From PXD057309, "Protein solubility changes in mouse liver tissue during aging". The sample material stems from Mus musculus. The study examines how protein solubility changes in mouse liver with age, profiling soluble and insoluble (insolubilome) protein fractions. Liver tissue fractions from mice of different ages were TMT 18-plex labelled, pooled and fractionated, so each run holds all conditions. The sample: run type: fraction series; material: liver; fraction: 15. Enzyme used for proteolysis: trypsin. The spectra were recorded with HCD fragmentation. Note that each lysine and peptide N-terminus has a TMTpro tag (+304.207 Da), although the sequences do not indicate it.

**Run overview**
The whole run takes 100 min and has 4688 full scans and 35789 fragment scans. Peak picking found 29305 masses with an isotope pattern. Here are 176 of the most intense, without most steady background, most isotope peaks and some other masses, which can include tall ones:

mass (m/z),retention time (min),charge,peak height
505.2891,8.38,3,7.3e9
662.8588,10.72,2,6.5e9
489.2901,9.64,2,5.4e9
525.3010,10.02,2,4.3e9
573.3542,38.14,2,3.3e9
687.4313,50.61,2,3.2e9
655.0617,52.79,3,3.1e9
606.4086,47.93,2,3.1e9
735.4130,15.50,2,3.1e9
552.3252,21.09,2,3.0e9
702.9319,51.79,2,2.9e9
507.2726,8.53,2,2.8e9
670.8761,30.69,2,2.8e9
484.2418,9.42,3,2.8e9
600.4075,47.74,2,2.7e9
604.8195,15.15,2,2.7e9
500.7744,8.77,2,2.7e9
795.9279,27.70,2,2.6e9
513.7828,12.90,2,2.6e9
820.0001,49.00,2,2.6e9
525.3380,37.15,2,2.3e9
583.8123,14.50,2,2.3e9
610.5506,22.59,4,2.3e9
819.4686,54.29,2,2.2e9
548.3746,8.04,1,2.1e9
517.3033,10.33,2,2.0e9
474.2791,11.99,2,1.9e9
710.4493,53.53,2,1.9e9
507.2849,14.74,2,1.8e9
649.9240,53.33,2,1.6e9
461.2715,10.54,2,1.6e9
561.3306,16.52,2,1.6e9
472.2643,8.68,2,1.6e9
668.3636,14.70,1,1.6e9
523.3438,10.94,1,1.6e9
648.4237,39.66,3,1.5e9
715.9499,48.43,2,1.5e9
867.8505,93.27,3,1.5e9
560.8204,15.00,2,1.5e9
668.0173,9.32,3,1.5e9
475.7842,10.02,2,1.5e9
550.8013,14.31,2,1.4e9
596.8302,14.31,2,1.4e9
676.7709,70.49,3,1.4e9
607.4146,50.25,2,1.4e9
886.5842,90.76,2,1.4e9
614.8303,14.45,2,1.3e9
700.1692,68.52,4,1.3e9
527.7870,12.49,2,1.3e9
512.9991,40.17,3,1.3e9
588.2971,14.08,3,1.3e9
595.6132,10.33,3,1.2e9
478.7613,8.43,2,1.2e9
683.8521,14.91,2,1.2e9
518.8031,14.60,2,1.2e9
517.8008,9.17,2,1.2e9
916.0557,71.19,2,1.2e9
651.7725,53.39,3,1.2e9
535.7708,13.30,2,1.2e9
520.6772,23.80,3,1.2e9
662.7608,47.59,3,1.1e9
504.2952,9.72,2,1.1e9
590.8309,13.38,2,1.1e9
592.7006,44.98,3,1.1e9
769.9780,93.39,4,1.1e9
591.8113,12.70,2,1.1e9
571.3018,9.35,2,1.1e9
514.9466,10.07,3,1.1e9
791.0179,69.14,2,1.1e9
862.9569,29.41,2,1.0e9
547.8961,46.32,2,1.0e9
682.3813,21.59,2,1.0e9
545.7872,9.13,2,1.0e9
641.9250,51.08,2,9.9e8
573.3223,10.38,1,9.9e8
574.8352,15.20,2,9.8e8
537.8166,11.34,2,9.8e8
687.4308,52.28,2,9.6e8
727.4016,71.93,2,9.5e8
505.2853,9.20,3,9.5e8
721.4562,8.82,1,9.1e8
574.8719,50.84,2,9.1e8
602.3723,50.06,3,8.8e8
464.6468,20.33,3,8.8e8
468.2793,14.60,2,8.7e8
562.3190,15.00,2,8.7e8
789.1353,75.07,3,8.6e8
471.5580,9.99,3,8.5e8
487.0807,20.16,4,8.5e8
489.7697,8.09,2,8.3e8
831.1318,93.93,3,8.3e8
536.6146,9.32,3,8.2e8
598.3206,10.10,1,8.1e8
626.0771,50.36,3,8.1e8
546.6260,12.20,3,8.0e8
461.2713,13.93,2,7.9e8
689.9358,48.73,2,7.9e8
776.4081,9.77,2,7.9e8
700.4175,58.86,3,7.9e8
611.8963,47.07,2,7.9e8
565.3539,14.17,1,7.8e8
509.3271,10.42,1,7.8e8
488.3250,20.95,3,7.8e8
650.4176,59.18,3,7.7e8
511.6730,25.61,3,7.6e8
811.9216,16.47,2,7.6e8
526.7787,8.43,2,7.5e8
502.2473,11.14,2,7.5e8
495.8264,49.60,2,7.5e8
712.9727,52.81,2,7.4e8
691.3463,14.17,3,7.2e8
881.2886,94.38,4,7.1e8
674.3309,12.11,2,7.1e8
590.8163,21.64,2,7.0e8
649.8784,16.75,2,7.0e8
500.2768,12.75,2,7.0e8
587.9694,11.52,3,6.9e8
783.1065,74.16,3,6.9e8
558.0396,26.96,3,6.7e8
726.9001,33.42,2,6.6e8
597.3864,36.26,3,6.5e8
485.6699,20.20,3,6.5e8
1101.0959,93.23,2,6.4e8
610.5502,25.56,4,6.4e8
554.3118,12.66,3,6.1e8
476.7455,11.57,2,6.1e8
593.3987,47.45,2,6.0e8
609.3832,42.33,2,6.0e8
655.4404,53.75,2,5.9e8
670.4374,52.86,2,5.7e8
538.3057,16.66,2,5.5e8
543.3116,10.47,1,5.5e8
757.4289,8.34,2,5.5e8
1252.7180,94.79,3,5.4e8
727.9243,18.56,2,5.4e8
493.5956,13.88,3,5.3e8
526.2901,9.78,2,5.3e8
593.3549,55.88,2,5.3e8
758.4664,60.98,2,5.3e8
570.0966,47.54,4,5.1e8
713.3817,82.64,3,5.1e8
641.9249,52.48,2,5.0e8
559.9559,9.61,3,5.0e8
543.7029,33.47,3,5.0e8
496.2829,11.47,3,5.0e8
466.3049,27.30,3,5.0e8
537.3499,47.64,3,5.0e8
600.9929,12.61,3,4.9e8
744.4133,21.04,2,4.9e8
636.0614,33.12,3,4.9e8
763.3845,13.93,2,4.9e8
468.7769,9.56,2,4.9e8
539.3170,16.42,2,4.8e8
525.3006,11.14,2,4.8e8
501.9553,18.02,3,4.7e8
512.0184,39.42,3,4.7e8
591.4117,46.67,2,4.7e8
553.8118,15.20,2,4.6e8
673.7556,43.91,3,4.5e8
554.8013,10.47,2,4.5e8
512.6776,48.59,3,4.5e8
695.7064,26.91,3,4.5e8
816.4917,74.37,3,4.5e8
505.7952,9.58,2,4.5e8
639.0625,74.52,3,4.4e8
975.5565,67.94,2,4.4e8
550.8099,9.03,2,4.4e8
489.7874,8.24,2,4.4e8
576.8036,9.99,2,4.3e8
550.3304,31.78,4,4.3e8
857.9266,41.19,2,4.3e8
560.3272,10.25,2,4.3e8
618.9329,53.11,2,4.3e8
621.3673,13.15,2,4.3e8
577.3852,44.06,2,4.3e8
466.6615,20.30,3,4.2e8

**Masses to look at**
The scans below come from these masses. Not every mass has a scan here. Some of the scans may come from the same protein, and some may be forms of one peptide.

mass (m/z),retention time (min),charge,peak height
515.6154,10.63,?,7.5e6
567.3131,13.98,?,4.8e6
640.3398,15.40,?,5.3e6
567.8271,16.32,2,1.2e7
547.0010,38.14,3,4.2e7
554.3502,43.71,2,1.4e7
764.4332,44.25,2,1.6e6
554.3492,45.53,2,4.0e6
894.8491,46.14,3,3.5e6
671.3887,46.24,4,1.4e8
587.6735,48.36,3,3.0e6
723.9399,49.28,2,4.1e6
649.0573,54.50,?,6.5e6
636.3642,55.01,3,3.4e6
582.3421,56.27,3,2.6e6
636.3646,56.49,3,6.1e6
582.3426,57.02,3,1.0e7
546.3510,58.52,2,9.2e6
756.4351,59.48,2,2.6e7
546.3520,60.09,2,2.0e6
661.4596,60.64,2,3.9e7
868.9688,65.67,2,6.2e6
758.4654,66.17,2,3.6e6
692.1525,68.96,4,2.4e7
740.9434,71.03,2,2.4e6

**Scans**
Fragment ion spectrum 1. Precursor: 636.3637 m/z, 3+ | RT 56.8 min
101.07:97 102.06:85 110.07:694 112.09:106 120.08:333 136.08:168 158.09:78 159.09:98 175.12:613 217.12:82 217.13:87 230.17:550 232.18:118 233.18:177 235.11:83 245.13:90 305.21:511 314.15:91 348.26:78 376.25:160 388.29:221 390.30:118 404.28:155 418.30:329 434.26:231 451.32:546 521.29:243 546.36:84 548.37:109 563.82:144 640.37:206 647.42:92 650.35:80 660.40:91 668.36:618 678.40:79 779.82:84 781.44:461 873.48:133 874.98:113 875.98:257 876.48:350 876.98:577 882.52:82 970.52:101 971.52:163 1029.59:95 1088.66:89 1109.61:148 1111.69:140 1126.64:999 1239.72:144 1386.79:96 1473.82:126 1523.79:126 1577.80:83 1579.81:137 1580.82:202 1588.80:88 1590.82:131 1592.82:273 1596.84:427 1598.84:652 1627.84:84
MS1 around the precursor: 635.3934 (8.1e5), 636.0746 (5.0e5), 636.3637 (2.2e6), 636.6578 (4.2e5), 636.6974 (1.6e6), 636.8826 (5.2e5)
Assigned peaks: y1 +R (175.12), y5 (882.52), y6 +F (1029.59), y7 +P (1126.64), y7++ (563.82), y8 +L (1239.72), y9 +F (1386.79), y10 +S (1473.82), b1 +E (434.26), b2 +S (521.29), b3 +F (668.36), b4 +L (781.44), y1-NH3 (158.09), y3-NH3 (647.42), y7-NH3 (1109.61), b3-H2O (650.35), a3 (640.37), imm E (102.06), imm R-NH3 (112.09), imm F (120.08), tag ion (305.21)
Likeliest peptide: ESFLPFSMGKR
Reliability: confident

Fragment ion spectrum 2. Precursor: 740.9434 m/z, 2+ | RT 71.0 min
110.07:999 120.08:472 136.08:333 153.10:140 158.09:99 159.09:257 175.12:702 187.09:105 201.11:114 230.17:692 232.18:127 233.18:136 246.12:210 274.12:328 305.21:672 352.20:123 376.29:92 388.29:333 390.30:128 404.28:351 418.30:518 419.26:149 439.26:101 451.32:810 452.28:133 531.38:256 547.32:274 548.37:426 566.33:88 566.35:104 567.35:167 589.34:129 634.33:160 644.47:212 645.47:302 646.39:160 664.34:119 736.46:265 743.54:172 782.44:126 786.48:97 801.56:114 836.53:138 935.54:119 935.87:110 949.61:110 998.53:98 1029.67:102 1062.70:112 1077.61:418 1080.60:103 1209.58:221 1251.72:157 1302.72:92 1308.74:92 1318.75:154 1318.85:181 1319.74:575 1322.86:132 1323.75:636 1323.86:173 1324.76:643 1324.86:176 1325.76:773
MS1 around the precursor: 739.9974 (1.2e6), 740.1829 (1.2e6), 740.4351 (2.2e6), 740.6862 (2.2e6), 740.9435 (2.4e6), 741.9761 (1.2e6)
Assigned peaks: y1 +R (175.12), y7 (786.48), y9 +YQ (1077.61), b1 +V (404.28), b2 +Y (567.35), b4 +QS (782.44), b7 +LAN (1080.60), y1-NH3 (158.09), a1 (376.29), imm Y (136.08), tag ion (305.21)
Likeliest peptide: VYQSLANLIR
Reliability: fairly confident

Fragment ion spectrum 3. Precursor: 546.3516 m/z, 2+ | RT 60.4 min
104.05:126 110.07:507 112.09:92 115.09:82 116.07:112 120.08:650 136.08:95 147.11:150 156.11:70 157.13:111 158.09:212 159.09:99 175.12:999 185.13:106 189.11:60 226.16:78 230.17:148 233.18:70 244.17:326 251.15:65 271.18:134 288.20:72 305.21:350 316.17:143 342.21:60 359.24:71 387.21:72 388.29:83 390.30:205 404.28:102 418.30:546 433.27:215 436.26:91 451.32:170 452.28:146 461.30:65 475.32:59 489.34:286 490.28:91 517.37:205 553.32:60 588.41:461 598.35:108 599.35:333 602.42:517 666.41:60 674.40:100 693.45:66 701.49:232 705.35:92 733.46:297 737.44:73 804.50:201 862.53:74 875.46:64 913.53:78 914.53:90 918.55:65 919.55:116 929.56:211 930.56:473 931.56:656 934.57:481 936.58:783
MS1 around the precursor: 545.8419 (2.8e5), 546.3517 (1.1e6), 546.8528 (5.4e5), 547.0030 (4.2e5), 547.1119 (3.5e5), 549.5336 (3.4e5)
Assigned peaks: y1 +R (175.12), y2 +L (288.20), y3 +A (359.24), y4 +M (490.28), y6 +AL (674.40), b1 +L (418.30), b2 +A (489.34), b3 +L (602.42), b4 +M (733.46), b5 +A (804.50), y1-NH3 (158.09), y2-NH3 (271.18), y3-NH3 (342.21), a1 (390.30), ALM internal (316.17), ALMA internal (387.21), imm M (104.05), imm R-NH3 (112.09), tag ion (305.21)
Likeliest peptide: LALMALR
Reliability: confident

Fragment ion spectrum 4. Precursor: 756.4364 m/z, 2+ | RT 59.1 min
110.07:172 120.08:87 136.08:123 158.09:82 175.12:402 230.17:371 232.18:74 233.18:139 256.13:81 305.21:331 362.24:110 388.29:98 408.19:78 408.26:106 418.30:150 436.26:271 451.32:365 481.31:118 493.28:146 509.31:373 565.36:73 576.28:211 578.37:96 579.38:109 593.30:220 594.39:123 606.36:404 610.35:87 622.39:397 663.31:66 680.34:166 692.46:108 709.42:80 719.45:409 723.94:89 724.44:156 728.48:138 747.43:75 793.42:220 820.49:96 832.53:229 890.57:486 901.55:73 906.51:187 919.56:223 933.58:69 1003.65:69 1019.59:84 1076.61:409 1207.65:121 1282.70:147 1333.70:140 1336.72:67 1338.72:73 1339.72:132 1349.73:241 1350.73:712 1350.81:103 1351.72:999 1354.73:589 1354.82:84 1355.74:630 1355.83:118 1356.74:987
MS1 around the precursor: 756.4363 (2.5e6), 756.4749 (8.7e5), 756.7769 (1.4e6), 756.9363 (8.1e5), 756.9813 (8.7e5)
Assigned peaks: y1 +R (175.12), y5 (593.30), y6 +S (680.34), y7 +L (793.42), y8 +I (906.51), y9 +L (1019.59), y10 +G (1076.61), b1 +M (436.26), b2 +G (493.28), b3 +L (606.36), b4 +I (719.45), b5 +L (832.53), b6 +S (919.56), y1-NH3 (158.09), y3-NH3 (408.19), y5-NH3 (576.28), y6-NH3 (663.31), b6-H2O (901.55), a1 (408.26), a3 (578.37), prec-H2O++ (747.43), SPA internal (256.13), imm Y (136.08), tag ion (305.21)
Likeliest peptide: MGLILSPASYR
Reliability: confident
Likely interfering peptide: GFLPTLQK [z=2] - y1 (451.32), b2 (509.31), y2 (579.38), b3 (622.39), y3 (692.46), b5 (820.49), y5 (890.57), b6 (933.58), y6 (1003.65)

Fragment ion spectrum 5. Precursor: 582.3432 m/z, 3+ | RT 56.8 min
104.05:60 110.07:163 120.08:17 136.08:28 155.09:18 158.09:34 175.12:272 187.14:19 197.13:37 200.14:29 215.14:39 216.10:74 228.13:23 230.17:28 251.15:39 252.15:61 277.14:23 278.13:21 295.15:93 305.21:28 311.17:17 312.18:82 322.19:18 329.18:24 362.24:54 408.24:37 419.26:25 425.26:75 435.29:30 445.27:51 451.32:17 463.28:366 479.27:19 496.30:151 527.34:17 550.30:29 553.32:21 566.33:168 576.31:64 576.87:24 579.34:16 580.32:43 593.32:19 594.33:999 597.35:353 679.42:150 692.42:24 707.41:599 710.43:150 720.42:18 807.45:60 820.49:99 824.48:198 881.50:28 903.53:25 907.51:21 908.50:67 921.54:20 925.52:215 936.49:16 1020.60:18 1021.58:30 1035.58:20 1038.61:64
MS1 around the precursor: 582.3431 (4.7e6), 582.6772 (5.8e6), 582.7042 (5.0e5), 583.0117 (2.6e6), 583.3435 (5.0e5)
Assigned peaks: y1 +R (175.12), y2 +H (312.18), y3 +L (425.26), y4 +A (496.30), y5 +T (597.35), y6 +L (710.43), y7 +N (824.48), y8 +T (925.52), y9 +L (1038.61), b1 +G (362.24), b2 +T (463.28), b3 +M (594.33), b4 +I (707.41), b5 +L (820.49), b6 +T (921.54), b7 +N (1035.58), y1-NH3 (158.09), y2-NH3 (295.15), y3-NH3 (408.24), y4-NH3 (479.27), y5-H2O (579.34), y5-NH3 (580.32), y6-H2O (692.42), y7-NH3 (807.45), y8-H2O (907.51), y8-NH3 (908.50), y9-H2O (1020.60), y9-NH3 (1021.58), b2-H2O (445.27), b3-H2O (576.31), b6-H2O (903.53), a2 (435.29), a3 (566.33), a4 (679.42), LT-CO internal (187.14), LT-H2O internal (197.13), NL-CO internal (200.14), LT internal (215.14), TN internal (216.10), NL internal (228.13), LH internal (251.15), LTN-H2O internal (311.17), ALH internal (322.19), LTN internal (329.18), imm M (104.05), imm H (110.07), tag ion (305.21)
Likeliest peptide: GTMILTNLTALHR
Reliability: confident

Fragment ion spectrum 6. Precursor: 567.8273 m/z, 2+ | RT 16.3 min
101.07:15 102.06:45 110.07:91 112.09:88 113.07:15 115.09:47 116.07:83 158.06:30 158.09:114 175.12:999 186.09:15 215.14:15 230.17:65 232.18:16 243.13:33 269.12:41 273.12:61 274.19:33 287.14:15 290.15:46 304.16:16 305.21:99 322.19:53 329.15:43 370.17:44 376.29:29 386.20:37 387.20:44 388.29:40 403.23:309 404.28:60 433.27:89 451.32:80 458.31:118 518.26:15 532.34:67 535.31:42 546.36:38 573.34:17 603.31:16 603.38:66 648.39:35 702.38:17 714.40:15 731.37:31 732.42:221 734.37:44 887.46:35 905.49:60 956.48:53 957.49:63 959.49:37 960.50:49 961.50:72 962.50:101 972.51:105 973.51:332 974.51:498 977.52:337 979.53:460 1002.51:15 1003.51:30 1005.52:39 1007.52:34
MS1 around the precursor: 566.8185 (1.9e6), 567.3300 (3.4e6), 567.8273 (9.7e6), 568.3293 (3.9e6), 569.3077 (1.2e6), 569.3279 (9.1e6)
Assigned peaks: y1 +R (175.12), y2 +D (290.15), y3 +I (403.23), y5 +AE (603.31), y6 +Q (731.37), b1 +V (404.28), b2 +Q (532.34), b3 +A (603.38), b4 +E (732.42), y1-NH3 (158.09), y2-NH3 (273.12), y3-NH3 (386.20), a1 (376.29), QAE internal (329.15), imm Q (101.07), imm E (102.06), imm R-NH3 (112.09), tag ion (305.21)
Likeliest peptide: VQAEIDR
Reliability: confident

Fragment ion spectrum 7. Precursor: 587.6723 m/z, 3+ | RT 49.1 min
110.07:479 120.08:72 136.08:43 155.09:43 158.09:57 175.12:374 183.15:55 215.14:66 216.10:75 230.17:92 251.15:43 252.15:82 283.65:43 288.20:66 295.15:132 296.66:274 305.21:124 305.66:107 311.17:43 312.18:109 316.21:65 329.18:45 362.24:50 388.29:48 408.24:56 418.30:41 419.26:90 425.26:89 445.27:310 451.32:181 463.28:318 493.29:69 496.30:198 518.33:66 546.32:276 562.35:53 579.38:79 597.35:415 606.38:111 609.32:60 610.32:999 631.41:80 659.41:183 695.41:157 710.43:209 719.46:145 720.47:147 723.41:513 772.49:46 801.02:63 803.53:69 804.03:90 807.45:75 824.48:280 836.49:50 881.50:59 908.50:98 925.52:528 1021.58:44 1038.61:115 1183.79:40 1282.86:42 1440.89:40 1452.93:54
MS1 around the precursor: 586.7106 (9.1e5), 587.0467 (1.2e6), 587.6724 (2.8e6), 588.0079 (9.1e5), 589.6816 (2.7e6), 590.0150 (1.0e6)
Relative to scan 5, the neutral mass is about 15.99 Da heavier. Shared peaks include that scan's y2, y3, y4, y5, y6, y7, y8 and y9. Shifted by that mass: scan 5's b3 to 610.32, b4 to 723.41, b5 to 836.49.
Assigned peaks: y1 +R (175.12), y2 +H (312.18), y3 +L (425.26), y4 +A (496.30), y5 +T (597.35), y6 +L (710.43), y7 +N (824.48), y8 +T (925.52), y9 +L (1038.61), b1 +G (362.24), b2 +T (463.28), b3 +M(+15.99) (610.32), b4 +I (723.41), b5 +L (836.49), y1-NH3 (158.09), y2-NH3 (295.15), y3-NH3 (408.24), y7-NH3 (807.45), y8-NH3 (908.50), y9-NH3 (1021.58), b2-H2O (445.27), b3-CH4SO (546.32), b4-CH4SO (659.41), b5-CH4SO (772.49), a4 (695.41), LT internal (215.14), TN internal (216.10), LH internal (251.15), LTN-H2O internal (311.17), LTN internal (329.18), imm H (110.07), tag ion (305.21)
Likeliest peptide: GTM(+15.99)ILTNLTALHR
Reliability: confident

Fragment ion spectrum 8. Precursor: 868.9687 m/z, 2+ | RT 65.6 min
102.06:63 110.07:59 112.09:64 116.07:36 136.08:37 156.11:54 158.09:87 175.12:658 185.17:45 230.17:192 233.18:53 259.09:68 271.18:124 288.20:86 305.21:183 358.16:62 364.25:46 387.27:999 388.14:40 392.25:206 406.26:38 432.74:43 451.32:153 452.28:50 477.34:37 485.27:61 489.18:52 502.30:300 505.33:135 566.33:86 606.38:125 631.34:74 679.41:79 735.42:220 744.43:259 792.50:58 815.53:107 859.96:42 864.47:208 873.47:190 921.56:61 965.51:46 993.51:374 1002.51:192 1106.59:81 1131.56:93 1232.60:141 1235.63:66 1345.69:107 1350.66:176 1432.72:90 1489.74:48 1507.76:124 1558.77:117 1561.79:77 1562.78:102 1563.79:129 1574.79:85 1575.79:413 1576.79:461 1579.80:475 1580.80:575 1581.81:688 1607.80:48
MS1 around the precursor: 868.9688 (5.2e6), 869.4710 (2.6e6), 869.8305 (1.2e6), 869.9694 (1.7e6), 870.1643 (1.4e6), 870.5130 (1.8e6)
Assigned peaks: y1 +R (175.12), y2 +L (288.20), y3 +V (387.27), y4 +D (502.30), y5 +E (631.34), y6 +I (744.43), y7 +E (873.47), y8 +E (1002.51), y9 +E (1131.56), y10 +T (1232.60), y11 +L (1345.69), b1 +S (392.25), b2 +L (505.33), b3 +T (606.38), b4 +E (735.42), b5 +E (864.47), b6 +E (993.51), b7 +I (1106.59), b8 +E (1235.63), b9 +D (1350.66), y1-NH3 (158.09), y2-NH3 (271.18), y4-NH3 (485.27), a1 (364.25), a2 (477.34), a6 (965.51), prec-H2O++ (859.96), EE internal (259.09), IED internal (358.16), EEE internal (388.14), TEEE internal (489.18), imm E (102.06), imm R-NH3 (112.09), tag ion (305.21)
Likeliest peptide: SLTEEEIEDVLR
Reliability: confident

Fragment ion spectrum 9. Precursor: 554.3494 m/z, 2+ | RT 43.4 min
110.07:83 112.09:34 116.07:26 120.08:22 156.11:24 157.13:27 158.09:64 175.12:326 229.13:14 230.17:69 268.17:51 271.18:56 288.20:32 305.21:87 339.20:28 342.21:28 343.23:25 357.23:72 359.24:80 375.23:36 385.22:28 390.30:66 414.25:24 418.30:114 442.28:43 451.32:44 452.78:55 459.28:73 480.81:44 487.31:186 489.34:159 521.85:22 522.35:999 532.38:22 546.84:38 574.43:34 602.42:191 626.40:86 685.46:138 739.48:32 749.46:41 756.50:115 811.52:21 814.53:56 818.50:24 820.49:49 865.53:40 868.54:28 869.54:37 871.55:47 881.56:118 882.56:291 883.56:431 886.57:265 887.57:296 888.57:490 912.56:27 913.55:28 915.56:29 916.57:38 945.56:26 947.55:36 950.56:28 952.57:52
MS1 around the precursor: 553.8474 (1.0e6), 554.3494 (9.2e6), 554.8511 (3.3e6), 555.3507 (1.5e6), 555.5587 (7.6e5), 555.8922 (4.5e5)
Compared with scan 3, this peptide measures about 16.00 Da heavier. Recurring here: that scan's b1, b2, b3, y1, y2 and y3. Shifted by that mass: scan 3's b4 to 749.46, b5 to 820.49.
Assigned peaks: y1 +R (175.12), y2 +L (288.20), y3 +A (359.24), b1 +L (418.30), b2 +A (489.34), b3 +L (602.42), b4 +M(+15.99) (749.46), b5 +A (820.49), y1-NH3 (158.09), y2-NH3 (271.18), y3-NH3 (342.21), y4-CH4SO (442.28), y6-CH4SO (626.40), b4-CH4SO (685.46), b5-CH4SO (756.50), b6-H2O (915.56), a1 (390.30), a3 (574.43), prec-CH4SO++ (522.35), imm R-NH3 (112.09), tag ion (305.21)
Likeliest peptide: LALM(+15.99)ALR
Reliability: confident

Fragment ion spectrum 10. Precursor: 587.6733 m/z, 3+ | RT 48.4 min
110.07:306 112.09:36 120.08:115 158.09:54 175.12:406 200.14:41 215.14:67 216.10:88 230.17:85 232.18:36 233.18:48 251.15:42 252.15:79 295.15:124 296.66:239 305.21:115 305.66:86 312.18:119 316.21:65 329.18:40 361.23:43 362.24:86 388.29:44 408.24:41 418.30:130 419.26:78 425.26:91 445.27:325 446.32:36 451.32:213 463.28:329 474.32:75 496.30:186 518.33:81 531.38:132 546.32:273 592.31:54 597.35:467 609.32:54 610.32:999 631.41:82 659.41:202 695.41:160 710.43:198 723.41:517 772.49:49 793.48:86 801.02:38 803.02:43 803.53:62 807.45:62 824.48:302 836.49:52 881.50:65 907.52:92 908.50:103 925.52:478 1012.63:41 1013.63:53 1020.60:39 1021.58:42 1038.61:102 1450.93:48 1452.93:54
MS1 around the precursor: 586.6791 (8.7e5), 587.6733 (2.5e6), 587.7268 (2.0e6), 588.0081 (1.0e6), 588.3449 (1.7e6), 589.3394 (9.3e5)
Same precursor as scan 7. Recurring here: scan 7's y2, y3, y4, y5, y6, y7, y8 and y9.
Assigned peaks: y1 +R (175.12), y2 +H (312.18), y3 +L (425.26), y4 +A (496.30), y5 +T (597.35), y6 +L (710.43), y7 +N (824.48), y8 +T (925.52), y9 +L (1038.61), b1 +G (362.24), b2 +T (463.28), b3 +M(+15.99) (610.32), b4 +I (723.41), b5 +L (836.49), y1-NH3 (158.09), y2-NH3 (295.15), y3-NH3 (408.24), y7-NH3 (807.45), y8-H2O (907.52), y8-NH3 (908.50), y9-H2O (1020.60), y9-NH3 (1021.58), b2-H2O (445.27), b3-CH4SO (546.32), b3-H2O (592.31), b4-CH4SO (659.41), b5-CH4SO (772.49), a4 (695.41), LT internal (215.14), TN internal (216.10), LH internal (251.15), LTN internal (329.18), imm H (110.07), imm R-NH3 (112.09), tag ion (305.21)
Likeliest peptide: GTM(+15.99)ILTNLTALHR
Reliability: confident

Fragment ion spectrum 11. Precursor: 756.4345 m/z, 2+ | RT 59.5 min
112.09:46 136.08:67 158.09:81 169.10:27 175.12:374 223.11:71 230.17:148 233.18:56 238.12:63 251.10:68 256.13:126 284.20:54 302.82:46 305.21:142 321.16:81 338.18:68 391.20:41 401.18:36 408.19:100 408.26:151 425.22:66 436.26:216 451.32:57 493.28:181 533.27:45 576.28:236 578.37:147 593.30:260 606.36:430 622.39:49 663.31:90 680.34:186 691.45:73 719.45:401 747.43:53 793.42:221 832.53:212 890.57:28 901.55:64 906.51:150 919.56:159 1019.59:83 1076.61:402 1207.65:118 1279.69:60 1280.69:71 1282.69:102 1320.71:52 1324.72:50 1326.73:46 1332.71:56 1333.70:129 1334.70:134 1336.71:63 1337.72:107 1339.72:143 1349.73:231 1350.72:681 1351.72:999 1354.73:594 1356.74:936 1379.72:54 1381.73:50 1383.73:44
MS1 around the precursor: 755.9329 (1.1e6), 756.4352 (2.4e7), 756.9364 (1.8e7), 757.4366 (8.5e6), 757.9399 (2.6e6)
The same precursor as scan 4 and at about the same time. Recurring here: scan 4's b6, y1, y5, y6, y7, y8, y9 and y10.
Assigned peaks: y1 +R (175.12), y2 +Y (338.18), y3 +S (425.22), y5 +PA (593.30), y6 +S (680.34), y7 +L (793.42), y8 +I (906.51), y9 +L (1019.59), y10 +G (1076.61), b1 +M (436.26), b2 +G (493.28), b3 +L (606.36), b4 +I (719.45), b5 +L (832.53), b6 +S (919.56), y1-NH3 (158.09), y2-NH3 (321.16), y3-NH3 (408.19), y5-NH3 (576.28), y6-NH3 (663.31), b6-H2O (901.55), a1 (408.26), a3 (578.37), a4 (691.45), prec-H2O++ (747.43), PA internal (169.10), SY-CO internal (223.11), SPA-H2O internal (238.12), SY internal (251.10), SPA internal (256.13), GLI internal (284.20), imm R-NH3 (112.09), imm Y (136.08), tag ion (305.21)
Likeliest peptide: MGLILSPASYR
Reliability: confident

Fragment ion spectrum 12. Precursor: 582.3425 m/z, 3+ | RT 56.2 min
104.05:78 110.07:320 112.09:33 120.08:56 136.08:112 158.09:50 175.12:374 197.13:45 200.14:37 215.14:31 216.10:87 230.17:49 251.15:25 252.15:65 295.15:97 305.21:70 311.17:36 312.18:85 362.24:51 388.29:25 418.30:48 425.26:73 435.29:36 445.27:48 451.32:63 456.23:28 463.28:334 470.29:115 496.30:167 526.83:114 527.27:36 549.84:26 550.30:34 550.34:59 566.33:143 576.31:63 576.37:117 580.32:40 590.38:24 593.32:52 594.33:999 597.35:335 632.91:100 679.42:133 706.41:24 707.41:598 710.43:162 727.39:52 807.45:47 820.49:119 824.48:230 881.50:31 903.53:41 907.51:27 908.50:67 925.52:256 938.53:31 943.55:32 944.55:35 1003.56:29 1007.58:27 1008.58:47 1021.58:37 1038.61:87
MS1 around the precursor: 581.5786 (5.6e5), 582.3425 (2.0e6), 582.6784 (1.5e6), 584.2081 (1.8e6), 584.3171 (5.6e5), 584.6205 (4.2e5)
The same precursor as scan 5. Shared peaks include that scan's y2, y3, y4, y5, y6, y7, y8 and y9.
Assigned peaks: y1 +R (175.12), y2 +H (312.18), y3 +L (425.26), y4 +A (496.30), y5 +T (597.35), y6 +L (710.43), y7 +N (824.48), y8 +T (925.52), y9 +L (1038.61), b1 +G (362.24), b2 +T (463.28), b3 +M (594.33), b4 +I (707.41), b5 +L (820.49), y1-NH3 (158.09), y2-NH3 (295.15), y5-NH3 (580.32), y7-NH3 (807.45), y8-H2O (907.51), y8-NH3 (908.50), y9-NH3 (1021.58), b2-H2O (445.27), b3-H2O (576.31), b6-H2O (903.53), a2 (435.29), a3 (566.33), a4 (679.42), LT-H2O internal (197.13), LT internal (215.14), TN internal (216.10), LH internal (251.15), imm M (104.05), imm H (110.07), imm R-NH3 (112.09), tag ion (305.21)
Likeliest peptide: GTMILTNLTALHR
Reliability: confident

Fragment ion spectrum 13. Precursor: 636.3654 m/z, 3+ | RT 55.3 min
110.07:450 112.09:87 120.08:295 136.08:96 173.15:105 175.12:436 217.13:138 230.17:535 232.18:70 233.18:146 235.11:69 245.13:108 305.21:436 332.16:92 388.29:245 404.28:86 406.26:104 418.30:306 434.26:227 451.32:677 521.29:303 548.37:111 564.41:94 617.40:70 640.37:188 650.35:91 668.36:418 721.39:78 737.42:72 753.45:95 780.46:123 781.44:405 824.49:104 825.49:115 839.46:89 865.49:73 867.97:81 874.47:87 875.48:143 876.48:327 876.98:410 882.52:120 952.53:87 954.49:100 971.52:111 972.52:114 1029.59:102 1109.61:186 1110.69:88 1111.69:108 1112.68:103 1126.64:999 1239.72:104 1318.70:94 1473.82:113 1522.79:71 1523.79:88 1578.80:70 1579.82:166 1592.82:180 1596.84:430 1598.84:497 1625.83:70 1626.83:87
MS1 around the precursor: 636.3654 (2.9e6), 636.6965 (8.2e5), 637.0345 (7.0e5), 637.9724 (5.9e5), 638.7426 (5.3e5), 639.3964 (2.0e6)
The same precursor as scan 1, but 2 min earlier. The peaks in common include scan 1's b3, b4, y1, y5, y6, y7, y8 and y10.
Assigned peaks: y1 +R (175.12), y5 (882.52), y6 +F (1029.59), y7 +P (1126.64), y8 +L (1239.72), y10 +SF (1473.82), y10++ (737.42), b1 +E (434.26), b2 +S (521.29), b3 +F (668.36), b4 +L (781.44), y5-NH3 (865.49), y7-NH3 (1109.61), b3-H2O (650.35), a1 (406.26), a3 (640.37), a4 (753.45), PFS internal (332.16), PFSMGK internal (952.53), imm R-NH3 (112.09), imm F (120.08), tag ion (305.21)
Likeliest peptide: ESFLPFSMGKR
Reliability: confident

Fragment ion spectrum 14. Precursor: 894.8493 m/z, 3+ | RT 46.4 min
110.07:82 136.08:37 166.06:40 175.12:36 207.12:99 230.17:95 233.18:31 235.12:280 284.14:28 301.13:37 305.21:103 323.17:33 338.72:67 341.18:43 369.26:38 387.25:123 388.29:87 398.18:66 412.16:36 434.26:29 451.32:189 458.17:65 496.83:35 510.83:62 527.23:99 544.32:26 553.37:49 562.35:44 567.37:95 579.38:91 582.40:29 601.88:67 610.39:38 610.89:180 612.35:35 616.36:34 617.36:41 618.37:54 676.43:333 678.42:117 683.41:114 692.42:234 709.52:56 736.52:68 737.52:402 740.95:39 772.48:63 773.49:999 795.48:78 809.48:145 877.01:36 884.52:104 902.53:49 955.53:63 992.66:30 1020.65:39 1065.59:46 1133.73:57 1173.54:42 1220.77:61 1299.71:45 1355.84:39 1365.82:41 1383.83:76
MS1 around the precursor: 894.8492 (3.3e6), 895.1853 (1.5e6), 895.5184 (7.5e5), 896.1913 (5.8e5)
Assigned peaks: y1 +K (451.32), y2 +Q (579.38), y3 +P (676.43), y3++ (338.72), y4 +P (773.49), y4++ (387.25), y5 +E (902.53), y6 +Y (1065.59), y8 +PH (1299.71), b1 +K (737.52), b1++ (369.26), b3 +PW (1020.65), b3++ (510.83), b4 +L (1133.73), b4++ (567.37), b5 +S (1220.77), b5++ (610.89), b6 +Y (1383.83), b6++ (692.42), b7++ +P (740.95), b8++ +H (809.48), b10++ +YE (955.53), y2-NH3 (562.35), y5-H2O (884.52), b5-H2O++ (601.88), b6-H2O (1365.82), b6-H2O++ (683.41), a1 (709.52), a3 (992.66), a6 (1355.84), PH-CO internal (207.12), PH internal (235.12), PW internal (284.14), HY internal (301.13), PPQ internal (323.17), YPH internal (398.18), PHYE internal (527.23), imm H (110.07), imm Y (136.08), tag ion (305.21)
Likeliest peptide: KPWLSYPHYEPPQK
Reliability: confident

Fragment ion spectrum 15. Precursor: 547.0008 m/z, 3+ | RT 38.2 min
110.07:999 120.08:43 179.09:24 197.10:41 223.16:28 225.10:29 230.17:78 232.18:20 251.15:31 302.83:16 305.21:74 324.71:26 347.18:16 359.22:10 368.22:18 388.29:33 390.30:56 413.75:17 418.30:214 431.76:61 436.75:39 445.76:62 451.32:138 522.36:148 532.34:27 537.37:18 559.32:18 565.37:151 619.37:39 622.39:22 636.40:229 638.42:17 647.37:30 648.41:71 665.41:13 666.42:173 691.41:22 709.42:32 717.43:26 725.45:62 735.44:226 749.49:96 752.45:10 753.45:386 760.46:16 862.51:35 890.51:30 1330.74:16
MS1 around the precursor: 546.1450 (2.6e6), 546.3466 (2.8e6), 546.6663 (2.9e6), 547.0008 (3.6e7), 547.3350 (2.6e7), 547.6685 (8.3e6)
Assigned peaks: y1 +K (451.32), y2 +A (522.36), y3 +N (636.40), y4 +L (749.49), b1 +L (418.30), b2 +F (565.37), b3 +T (666.42), b4 +S (753.45), b5 +H (890.51), b5++ (445.76), b7++ +LN (559.32), y3-NH3 (619.37), b3-H2O (648.41), b4-H2O (735.44), b5-H2O++ (436.75), a1 (390.30), a2 (537.37), a3 (638.42), a4 (725.45), a5 (862.51), SH-CO internal (197.10), HL-CO internal (223.16), SH internal (225.10), HL internal (251.15), imm H (110.07), imm F (120.08), tag ion (305.21)
Likeliest peptide: LFTSHLNAK
Reliability: confident

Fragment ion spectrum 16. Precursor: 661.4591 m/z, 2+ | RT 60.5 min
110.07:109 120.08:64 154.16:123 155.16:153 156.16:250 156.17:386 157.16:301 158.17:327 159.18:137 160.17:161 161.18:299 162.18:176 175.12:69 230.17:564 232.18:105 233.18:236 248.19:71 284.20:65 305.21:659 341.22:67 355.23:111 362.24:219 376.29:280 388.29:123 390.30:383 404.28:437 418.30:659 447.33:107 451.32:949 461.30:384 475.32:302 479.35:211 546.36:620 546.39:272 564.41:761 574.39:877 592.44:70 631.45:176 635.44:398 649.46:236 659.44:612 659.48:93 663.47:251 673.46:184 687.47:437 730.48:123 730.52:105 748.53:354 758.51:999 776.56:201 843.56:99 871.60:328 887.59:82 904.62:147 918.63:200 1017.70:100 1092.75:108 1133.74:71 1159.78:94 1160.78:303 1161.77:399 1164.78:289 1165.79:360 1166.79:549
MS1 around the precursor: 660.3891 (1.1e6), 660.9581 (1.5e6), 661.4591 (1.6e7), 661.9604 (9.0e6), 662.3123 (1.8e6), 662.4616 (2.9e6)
Assigned peaks: y1 +K (451.32), y2 +L (564.41), y3 +A (635.44), y4 +I (748.53), y6 +GL (918.63), b1 +V (404.28), b2 +G (461.30), b3 +L (574.39), b4 +I (687.47), b5 +A (758.51), b6 +L (871.60), y4-H2O (730.52), a1 (376.29), a3 (546.39), a4 (659.48), GLI internal (284.20), GLIA internal (355.23), tag ion (305.21)
Likeliest peptide: VGLIALK
Reliability: confident

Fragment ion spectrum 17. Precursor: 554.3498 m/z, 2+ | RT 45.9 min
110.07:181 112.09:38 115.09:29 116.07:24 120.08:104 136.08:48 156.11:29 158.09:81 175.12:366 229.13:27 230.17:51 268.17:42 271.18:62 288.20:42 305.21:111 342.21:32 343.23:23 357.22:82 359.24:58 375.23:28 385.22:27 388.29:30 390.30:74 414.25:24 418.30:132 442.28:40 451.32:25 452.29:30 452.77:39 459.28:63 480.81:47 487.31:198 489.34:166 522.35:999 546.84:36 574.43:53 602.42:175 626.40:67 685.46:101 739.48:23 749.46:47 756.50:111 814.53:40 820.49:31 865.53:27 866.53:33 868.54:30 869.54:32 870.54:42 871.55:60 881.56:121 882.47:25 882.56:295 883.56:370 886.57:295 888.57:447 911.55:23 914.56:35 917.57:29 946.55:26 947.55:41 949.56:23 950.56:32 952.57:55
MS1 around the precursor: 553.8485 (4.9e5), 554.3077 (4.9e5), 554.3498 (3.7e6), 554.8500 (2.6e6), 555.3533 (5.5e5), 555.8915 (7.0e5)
The same precursor as scan 9, but 2 min later. The peaks in common include scan 9's b1, b2, b3, b4, b5, y1, y2 and y3.
Assigned peaks: y1 +R (175.12), y2 +L (288.20), y3 +A (359.24), b1 +L (418.30), b2 +A (489.34), b3 +L (602.42), b4 +M(+15.99) (749.46), b5 +A (820.49), y1-NH3 (158.09), y2-NH3 (271.18), y3-NH3 (342.21), y4-CH4SO (442.28), y6-CH4SO (626.40), b4-CH4SO (685.46), b5-CH4SO (756.50), a1 (390.30), a3 (574.43), prec-CH4SO++ (522.35), imm R-NH3 (112.09), tag ion (305.21)
Likeliest peptide: LALM(+15.99)ALR
Reliability: confident

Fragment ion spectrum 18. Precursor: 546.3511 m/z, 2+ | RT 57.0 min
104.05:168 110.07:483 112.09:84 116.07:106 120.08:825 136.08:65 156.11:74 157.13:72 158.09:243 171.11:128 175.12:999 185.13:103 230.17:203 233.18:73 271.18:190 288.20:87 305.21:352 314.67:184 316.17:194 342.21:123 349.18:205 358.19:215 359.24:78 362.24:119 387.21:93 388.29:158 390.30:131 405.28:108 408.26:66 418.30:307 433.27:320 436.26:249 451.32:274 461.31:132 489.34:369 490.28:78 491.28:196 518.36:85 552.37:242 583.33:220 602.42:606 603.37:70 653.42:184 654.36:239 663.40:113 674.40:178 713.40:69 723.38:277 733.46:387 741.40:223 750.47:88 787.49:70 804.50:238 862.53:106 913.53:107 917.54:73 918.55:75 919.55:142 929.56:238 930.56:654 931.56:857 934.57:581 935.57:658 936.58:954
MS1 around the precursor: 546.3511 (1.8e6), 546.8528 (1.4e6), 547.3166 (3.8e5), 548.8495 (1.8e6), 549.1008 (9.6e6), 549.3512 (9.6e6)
The same precursor as scan 3, but 3 min earlier. Shared peaks include that scan's b3, b4, b5, y1, y2, y3, y4 and y6.
Assigned peaks: y1 +R (175.12), y2 +L (288.20), y3 +A (359.24), y4 +M (490.28), y5 +L (603.37), y6 +A (674.40), b1 +L (418.30), b2 +A (489.34), b3 +L (602.42), b4 +M (733.46), b5 +A (804.50), y1-NH3 (158.09), y2-NH3 (271.18), y3-NH3 (342.21), a1 (390.30), ALM internal (316.17), ALMA internal (387.21), imm M (104.05), imm R-NH3 (112.09), tag ion (305.21)
Likeliest peptide: LALMALR
Reliability: confident

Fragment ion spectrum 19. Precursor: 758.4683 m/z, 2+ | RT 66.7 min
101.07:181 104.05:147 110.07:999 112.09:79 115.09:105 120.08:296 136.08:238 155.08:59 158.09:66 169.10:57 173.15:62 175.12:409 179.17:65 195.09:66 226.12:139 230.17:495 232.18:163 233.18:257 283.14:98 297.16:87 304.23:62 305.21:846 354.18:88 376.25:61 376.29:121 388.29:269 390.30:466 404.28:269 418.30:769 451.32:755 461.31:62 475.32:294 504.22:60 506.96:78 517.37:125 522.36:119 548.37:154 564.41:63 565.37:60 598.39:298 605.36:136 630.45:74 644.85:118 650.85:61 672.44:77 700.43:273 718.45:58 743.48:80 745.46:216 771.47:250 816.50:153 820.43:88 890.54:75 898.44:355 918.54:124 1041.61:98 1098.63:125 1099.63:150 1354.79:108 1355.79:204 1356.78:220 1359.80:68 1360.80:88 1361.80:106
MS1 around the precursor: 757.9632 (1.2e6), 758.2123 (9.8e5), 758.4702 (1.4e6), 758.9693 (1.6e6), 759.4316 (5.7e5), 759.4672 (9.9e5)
Assigned peaks: y1 +K (451.32), y2 +F (598.39), y3 +F (745.46), y4 +A (816.50), y6 +PQ (1041.61), y7 +G (1098.63), b1 +L (418.30), b2 +G (475.32), b4 +PQ (700.43), b5 +A (771.47), b6 +F (918.54), a1 (390.30), a4 (672.44), a5 (743.48), a6 (890.54), GPQ internal (283.14), PQA internal (297.16), GPQA internal (354.18), imm Q (101.07), imm F (120.08), tag ion (305.21), y7 13C (1099.63)
Likeliest peptide: LGPQAFFK
Reliability: confident

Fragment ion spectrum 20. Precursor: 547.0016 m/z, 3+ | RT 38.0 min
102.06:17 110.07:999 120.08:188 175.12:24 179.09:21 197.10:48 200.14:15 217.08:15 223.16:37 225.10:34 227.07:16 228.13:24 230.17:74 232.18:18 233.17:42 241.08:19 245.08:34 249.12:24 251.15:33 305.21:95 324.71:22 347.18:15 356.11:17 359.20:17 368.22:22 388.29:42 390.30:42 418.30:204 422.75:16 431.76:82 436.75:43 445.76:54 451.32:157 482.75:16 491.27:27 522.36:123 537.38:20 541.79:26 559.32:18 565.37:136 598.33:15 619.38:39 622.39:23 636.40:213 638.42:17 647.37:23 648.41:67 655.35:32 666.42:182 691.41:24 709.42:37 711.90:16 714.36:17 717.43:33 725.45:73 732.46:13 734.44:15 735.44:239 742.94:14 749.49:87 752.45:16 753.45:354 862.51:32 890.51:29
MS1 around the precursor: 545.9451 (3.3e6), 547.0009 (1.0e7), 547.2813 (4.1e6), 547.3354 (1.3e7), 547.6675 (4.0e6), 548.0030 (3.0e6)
The same precursor as scan 15 and at about the same time. The peaks in common include scan 15's b4, b5, b5++, b7++, y1, y2, y3 and y4.
Assigned peaks: y1 +K (451.32), y2 +A (522.36), y3 +N (636.40), y4 +L (749.49), b1 +L (418.30), b2 +F (565.37), b3 +T (666.42), b4 +S (753.45), b5 +H (890.51), b5++ (445.76), b7++ +LN (559.32), y3-NH3 (619.38), y4-NH3 (732.46), b3-H2O (648.41), b4-H2O (735.44), b5-H2O++ (436.75), a1 (390.30), a2 (537.38), a3 (638.42), a4 (725.45), a5 (862.51), SH-CO internal (197.10), LN-CO internal (200.14), HL-CO internal (223.16), SH internal (225.10), LN internal (228.13), FT internal (249.12), HL internal (251.15), imm H (110.07), imm F (120.08), tag ion (305.21)
Likeliest peptide: LFTSHLNAK
Reliability: confident

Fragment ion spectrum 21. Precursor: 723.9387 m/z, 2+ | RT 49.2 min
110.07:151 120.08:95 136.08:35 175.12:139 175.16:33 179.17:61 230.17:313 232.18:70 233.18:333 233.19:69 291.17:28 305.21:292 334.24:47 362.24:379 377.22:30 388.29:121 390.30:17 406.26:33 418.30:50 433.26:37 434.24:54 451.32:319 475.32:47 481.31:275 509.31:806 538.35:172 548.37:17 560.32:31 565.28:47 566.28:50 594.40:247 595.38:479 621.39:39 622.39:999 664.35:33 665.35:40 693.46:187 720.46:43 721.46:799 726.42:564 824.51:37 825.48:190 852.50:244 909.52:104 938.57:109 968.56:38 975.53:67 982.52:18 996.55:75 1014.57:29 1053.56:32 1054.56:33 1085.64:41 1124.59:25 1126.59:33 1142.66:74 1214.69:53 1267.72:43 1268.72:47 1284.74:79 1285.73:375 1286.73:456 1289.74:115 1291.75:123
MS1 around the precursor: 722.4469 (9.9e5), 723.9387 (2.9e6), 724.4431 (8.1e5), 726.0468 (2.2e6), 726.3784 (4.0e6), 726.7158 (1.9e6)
Assigned peaks: y1 +K (451.32), y2 +S (538.35), y3 +G (595.38), y4 +M (726.42), y5 +V (825.48), y6 +L (938.57), y7 +F (1085.64), b1 +G (362.24), b2 +F (509.31), b3 +L (622.39), b4 +V (721.46), b5 +M (852.50), b6 +G (909.52), b7 +S (996.55), a1 (334.24), a2 (481.31), a3 (594.40), a4 (693.46), a5 (824.51), a7 (968.56), imm F (120.08), tag ion (305.21)
Likeliest peptide: GFLVMGSK
Reliability: confident

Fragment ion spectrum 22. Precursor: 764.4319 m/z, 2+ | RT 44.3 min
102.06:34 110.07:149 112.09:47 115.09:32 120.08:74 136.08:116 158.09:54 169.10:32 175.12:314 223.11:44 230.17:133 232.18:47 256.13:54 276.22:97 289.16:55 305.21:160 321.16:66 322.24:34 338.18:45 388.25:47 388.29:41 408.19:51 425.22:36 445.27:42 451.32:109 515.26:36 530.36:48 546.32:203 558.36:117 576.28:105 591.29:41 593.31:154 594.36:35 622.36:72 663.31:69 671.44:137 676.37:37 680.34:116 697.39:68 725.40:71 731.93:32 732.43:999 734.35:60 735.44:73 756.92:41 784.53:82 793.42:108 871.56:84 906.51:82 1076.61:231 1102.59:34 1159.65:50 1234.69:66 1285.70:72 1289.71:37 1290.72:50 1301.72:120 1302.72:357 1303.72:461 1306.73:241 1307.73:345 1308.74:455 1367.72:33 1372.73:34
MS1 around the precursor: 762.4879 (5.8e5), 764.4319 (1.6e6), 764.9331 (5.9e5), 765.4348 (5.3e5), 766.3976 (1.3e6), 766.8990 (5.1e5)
Relative to scan 4, this peptide measures about 15.99 Da heavier. Shared peaks include that scan's y1, y5, y6, y7, y8 and y10. Shifted by that mass: that scan's b3 to 622.36, b4 to 735.44.
Assigned peaks: y1 +R (175.12), y2 +Y (338.18), y3 +S (425.22), y5 +PA (593.31), y6 +S (680.34), y7 +L (793.42), y8 +I (906.51), y10 +GL (1076.61), b3 +M(+15.99)GL (622.36), b4 +I (735.44), y1-NH3 (158.09), y2-NH3 (321.16), y3-NH3 (408.19), y5-NH3 (576.28), y6-NH3 (663.31), b2-CH4SO (445.27), b3-CH4SO (558.36), b4-CH4SO (671.44), b5-CH4SO (784.53), b6-CH4SO (871.56), a3 (594.36), prec-CH4SO++ (732.43), SPA internal (256.13), imm R-NH3 (112.09), imm Y (136.08), tag ion (305.21)
Likeliest peptide: M(+15.99)GLILSPASYR
Reliability: confident

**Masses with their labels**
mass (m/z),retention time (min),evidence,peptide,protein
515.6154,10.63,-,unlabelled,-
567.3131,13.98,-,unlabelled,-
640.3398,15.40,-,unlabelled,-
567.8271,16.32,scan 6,VQAEIDR,Cyp2j5 (or a close relative)
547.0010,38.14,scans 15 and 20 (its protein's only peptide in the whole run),LFTSHLNAK,Sult5a1 (rests on one peptide)
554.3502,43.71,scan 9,LALM(+15.99)ALR,Cyp2j5
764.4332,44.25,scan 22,M(+15.99)GLILSPASYR,Cyp2j5
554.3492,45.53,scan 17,LALM(+15.99)ALR,Cyp2j5
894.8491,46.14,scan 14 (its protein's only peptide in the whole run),KPWLSYPHYEPPQK,Pcyox1 (rests on one peptide)
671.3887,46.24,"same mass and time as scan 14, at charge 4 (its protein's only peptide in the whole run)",KPWLSYPHYEPPQK,Pcyox1 (rests on one peptide)
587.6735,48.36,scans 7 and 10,GTM(+15.99)ILTNLTALHR,Cyp2j5
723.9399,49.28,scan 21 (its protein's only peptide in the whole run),GFLVMGSK,Epb41l1 (rests on one peptide)
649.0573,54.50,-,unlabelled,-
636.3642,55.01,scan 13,ESFLPFSMGKR,Cyp2j5 (or a close relative)
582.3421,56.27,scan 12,GTMILTNLTALHR,Cyp2j5
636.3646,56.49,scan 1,ESFLPFSMGKR,Cyp2j5 (or a close relative)
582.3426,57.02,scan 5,GTMILTNLTALHR,Cyp2j5
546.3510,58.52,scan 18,LALMALR,Cyp2j5
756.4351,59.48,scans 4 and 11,MGLILSPASYR,Cyp2j5
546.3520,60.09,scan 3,LALMALR,Cyp2j5
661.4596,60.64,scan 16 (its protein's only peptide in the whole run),VGLIALK,Mrpl3 (rests on one peptide)
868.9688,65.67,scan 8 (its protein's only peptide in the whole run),SLTEEEIEDVLR,Nat2 (rests on one peptide)
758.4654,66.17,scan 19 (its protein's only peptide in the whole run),LGPQAFFK,Slc25a10 (rests on one peptide)
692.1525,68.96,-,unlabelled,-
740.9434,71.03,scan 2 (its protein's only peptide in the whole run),VYQSLANLIR,Rapgef1 (rests on one peptide)

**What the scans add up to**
- Scans 1, 3, 4, 5, 6, 7, 9, 10, 11, 12, 13, 17, 18 and 22: 5 peptides of Cytochrome P450 2J5 (Cyp2j5, O54749). These scans cover residues 140-146, 336-342, 397-409, 435-445 and 484-494 of its 501 residues. 2 of the peptides could also come from a close relative.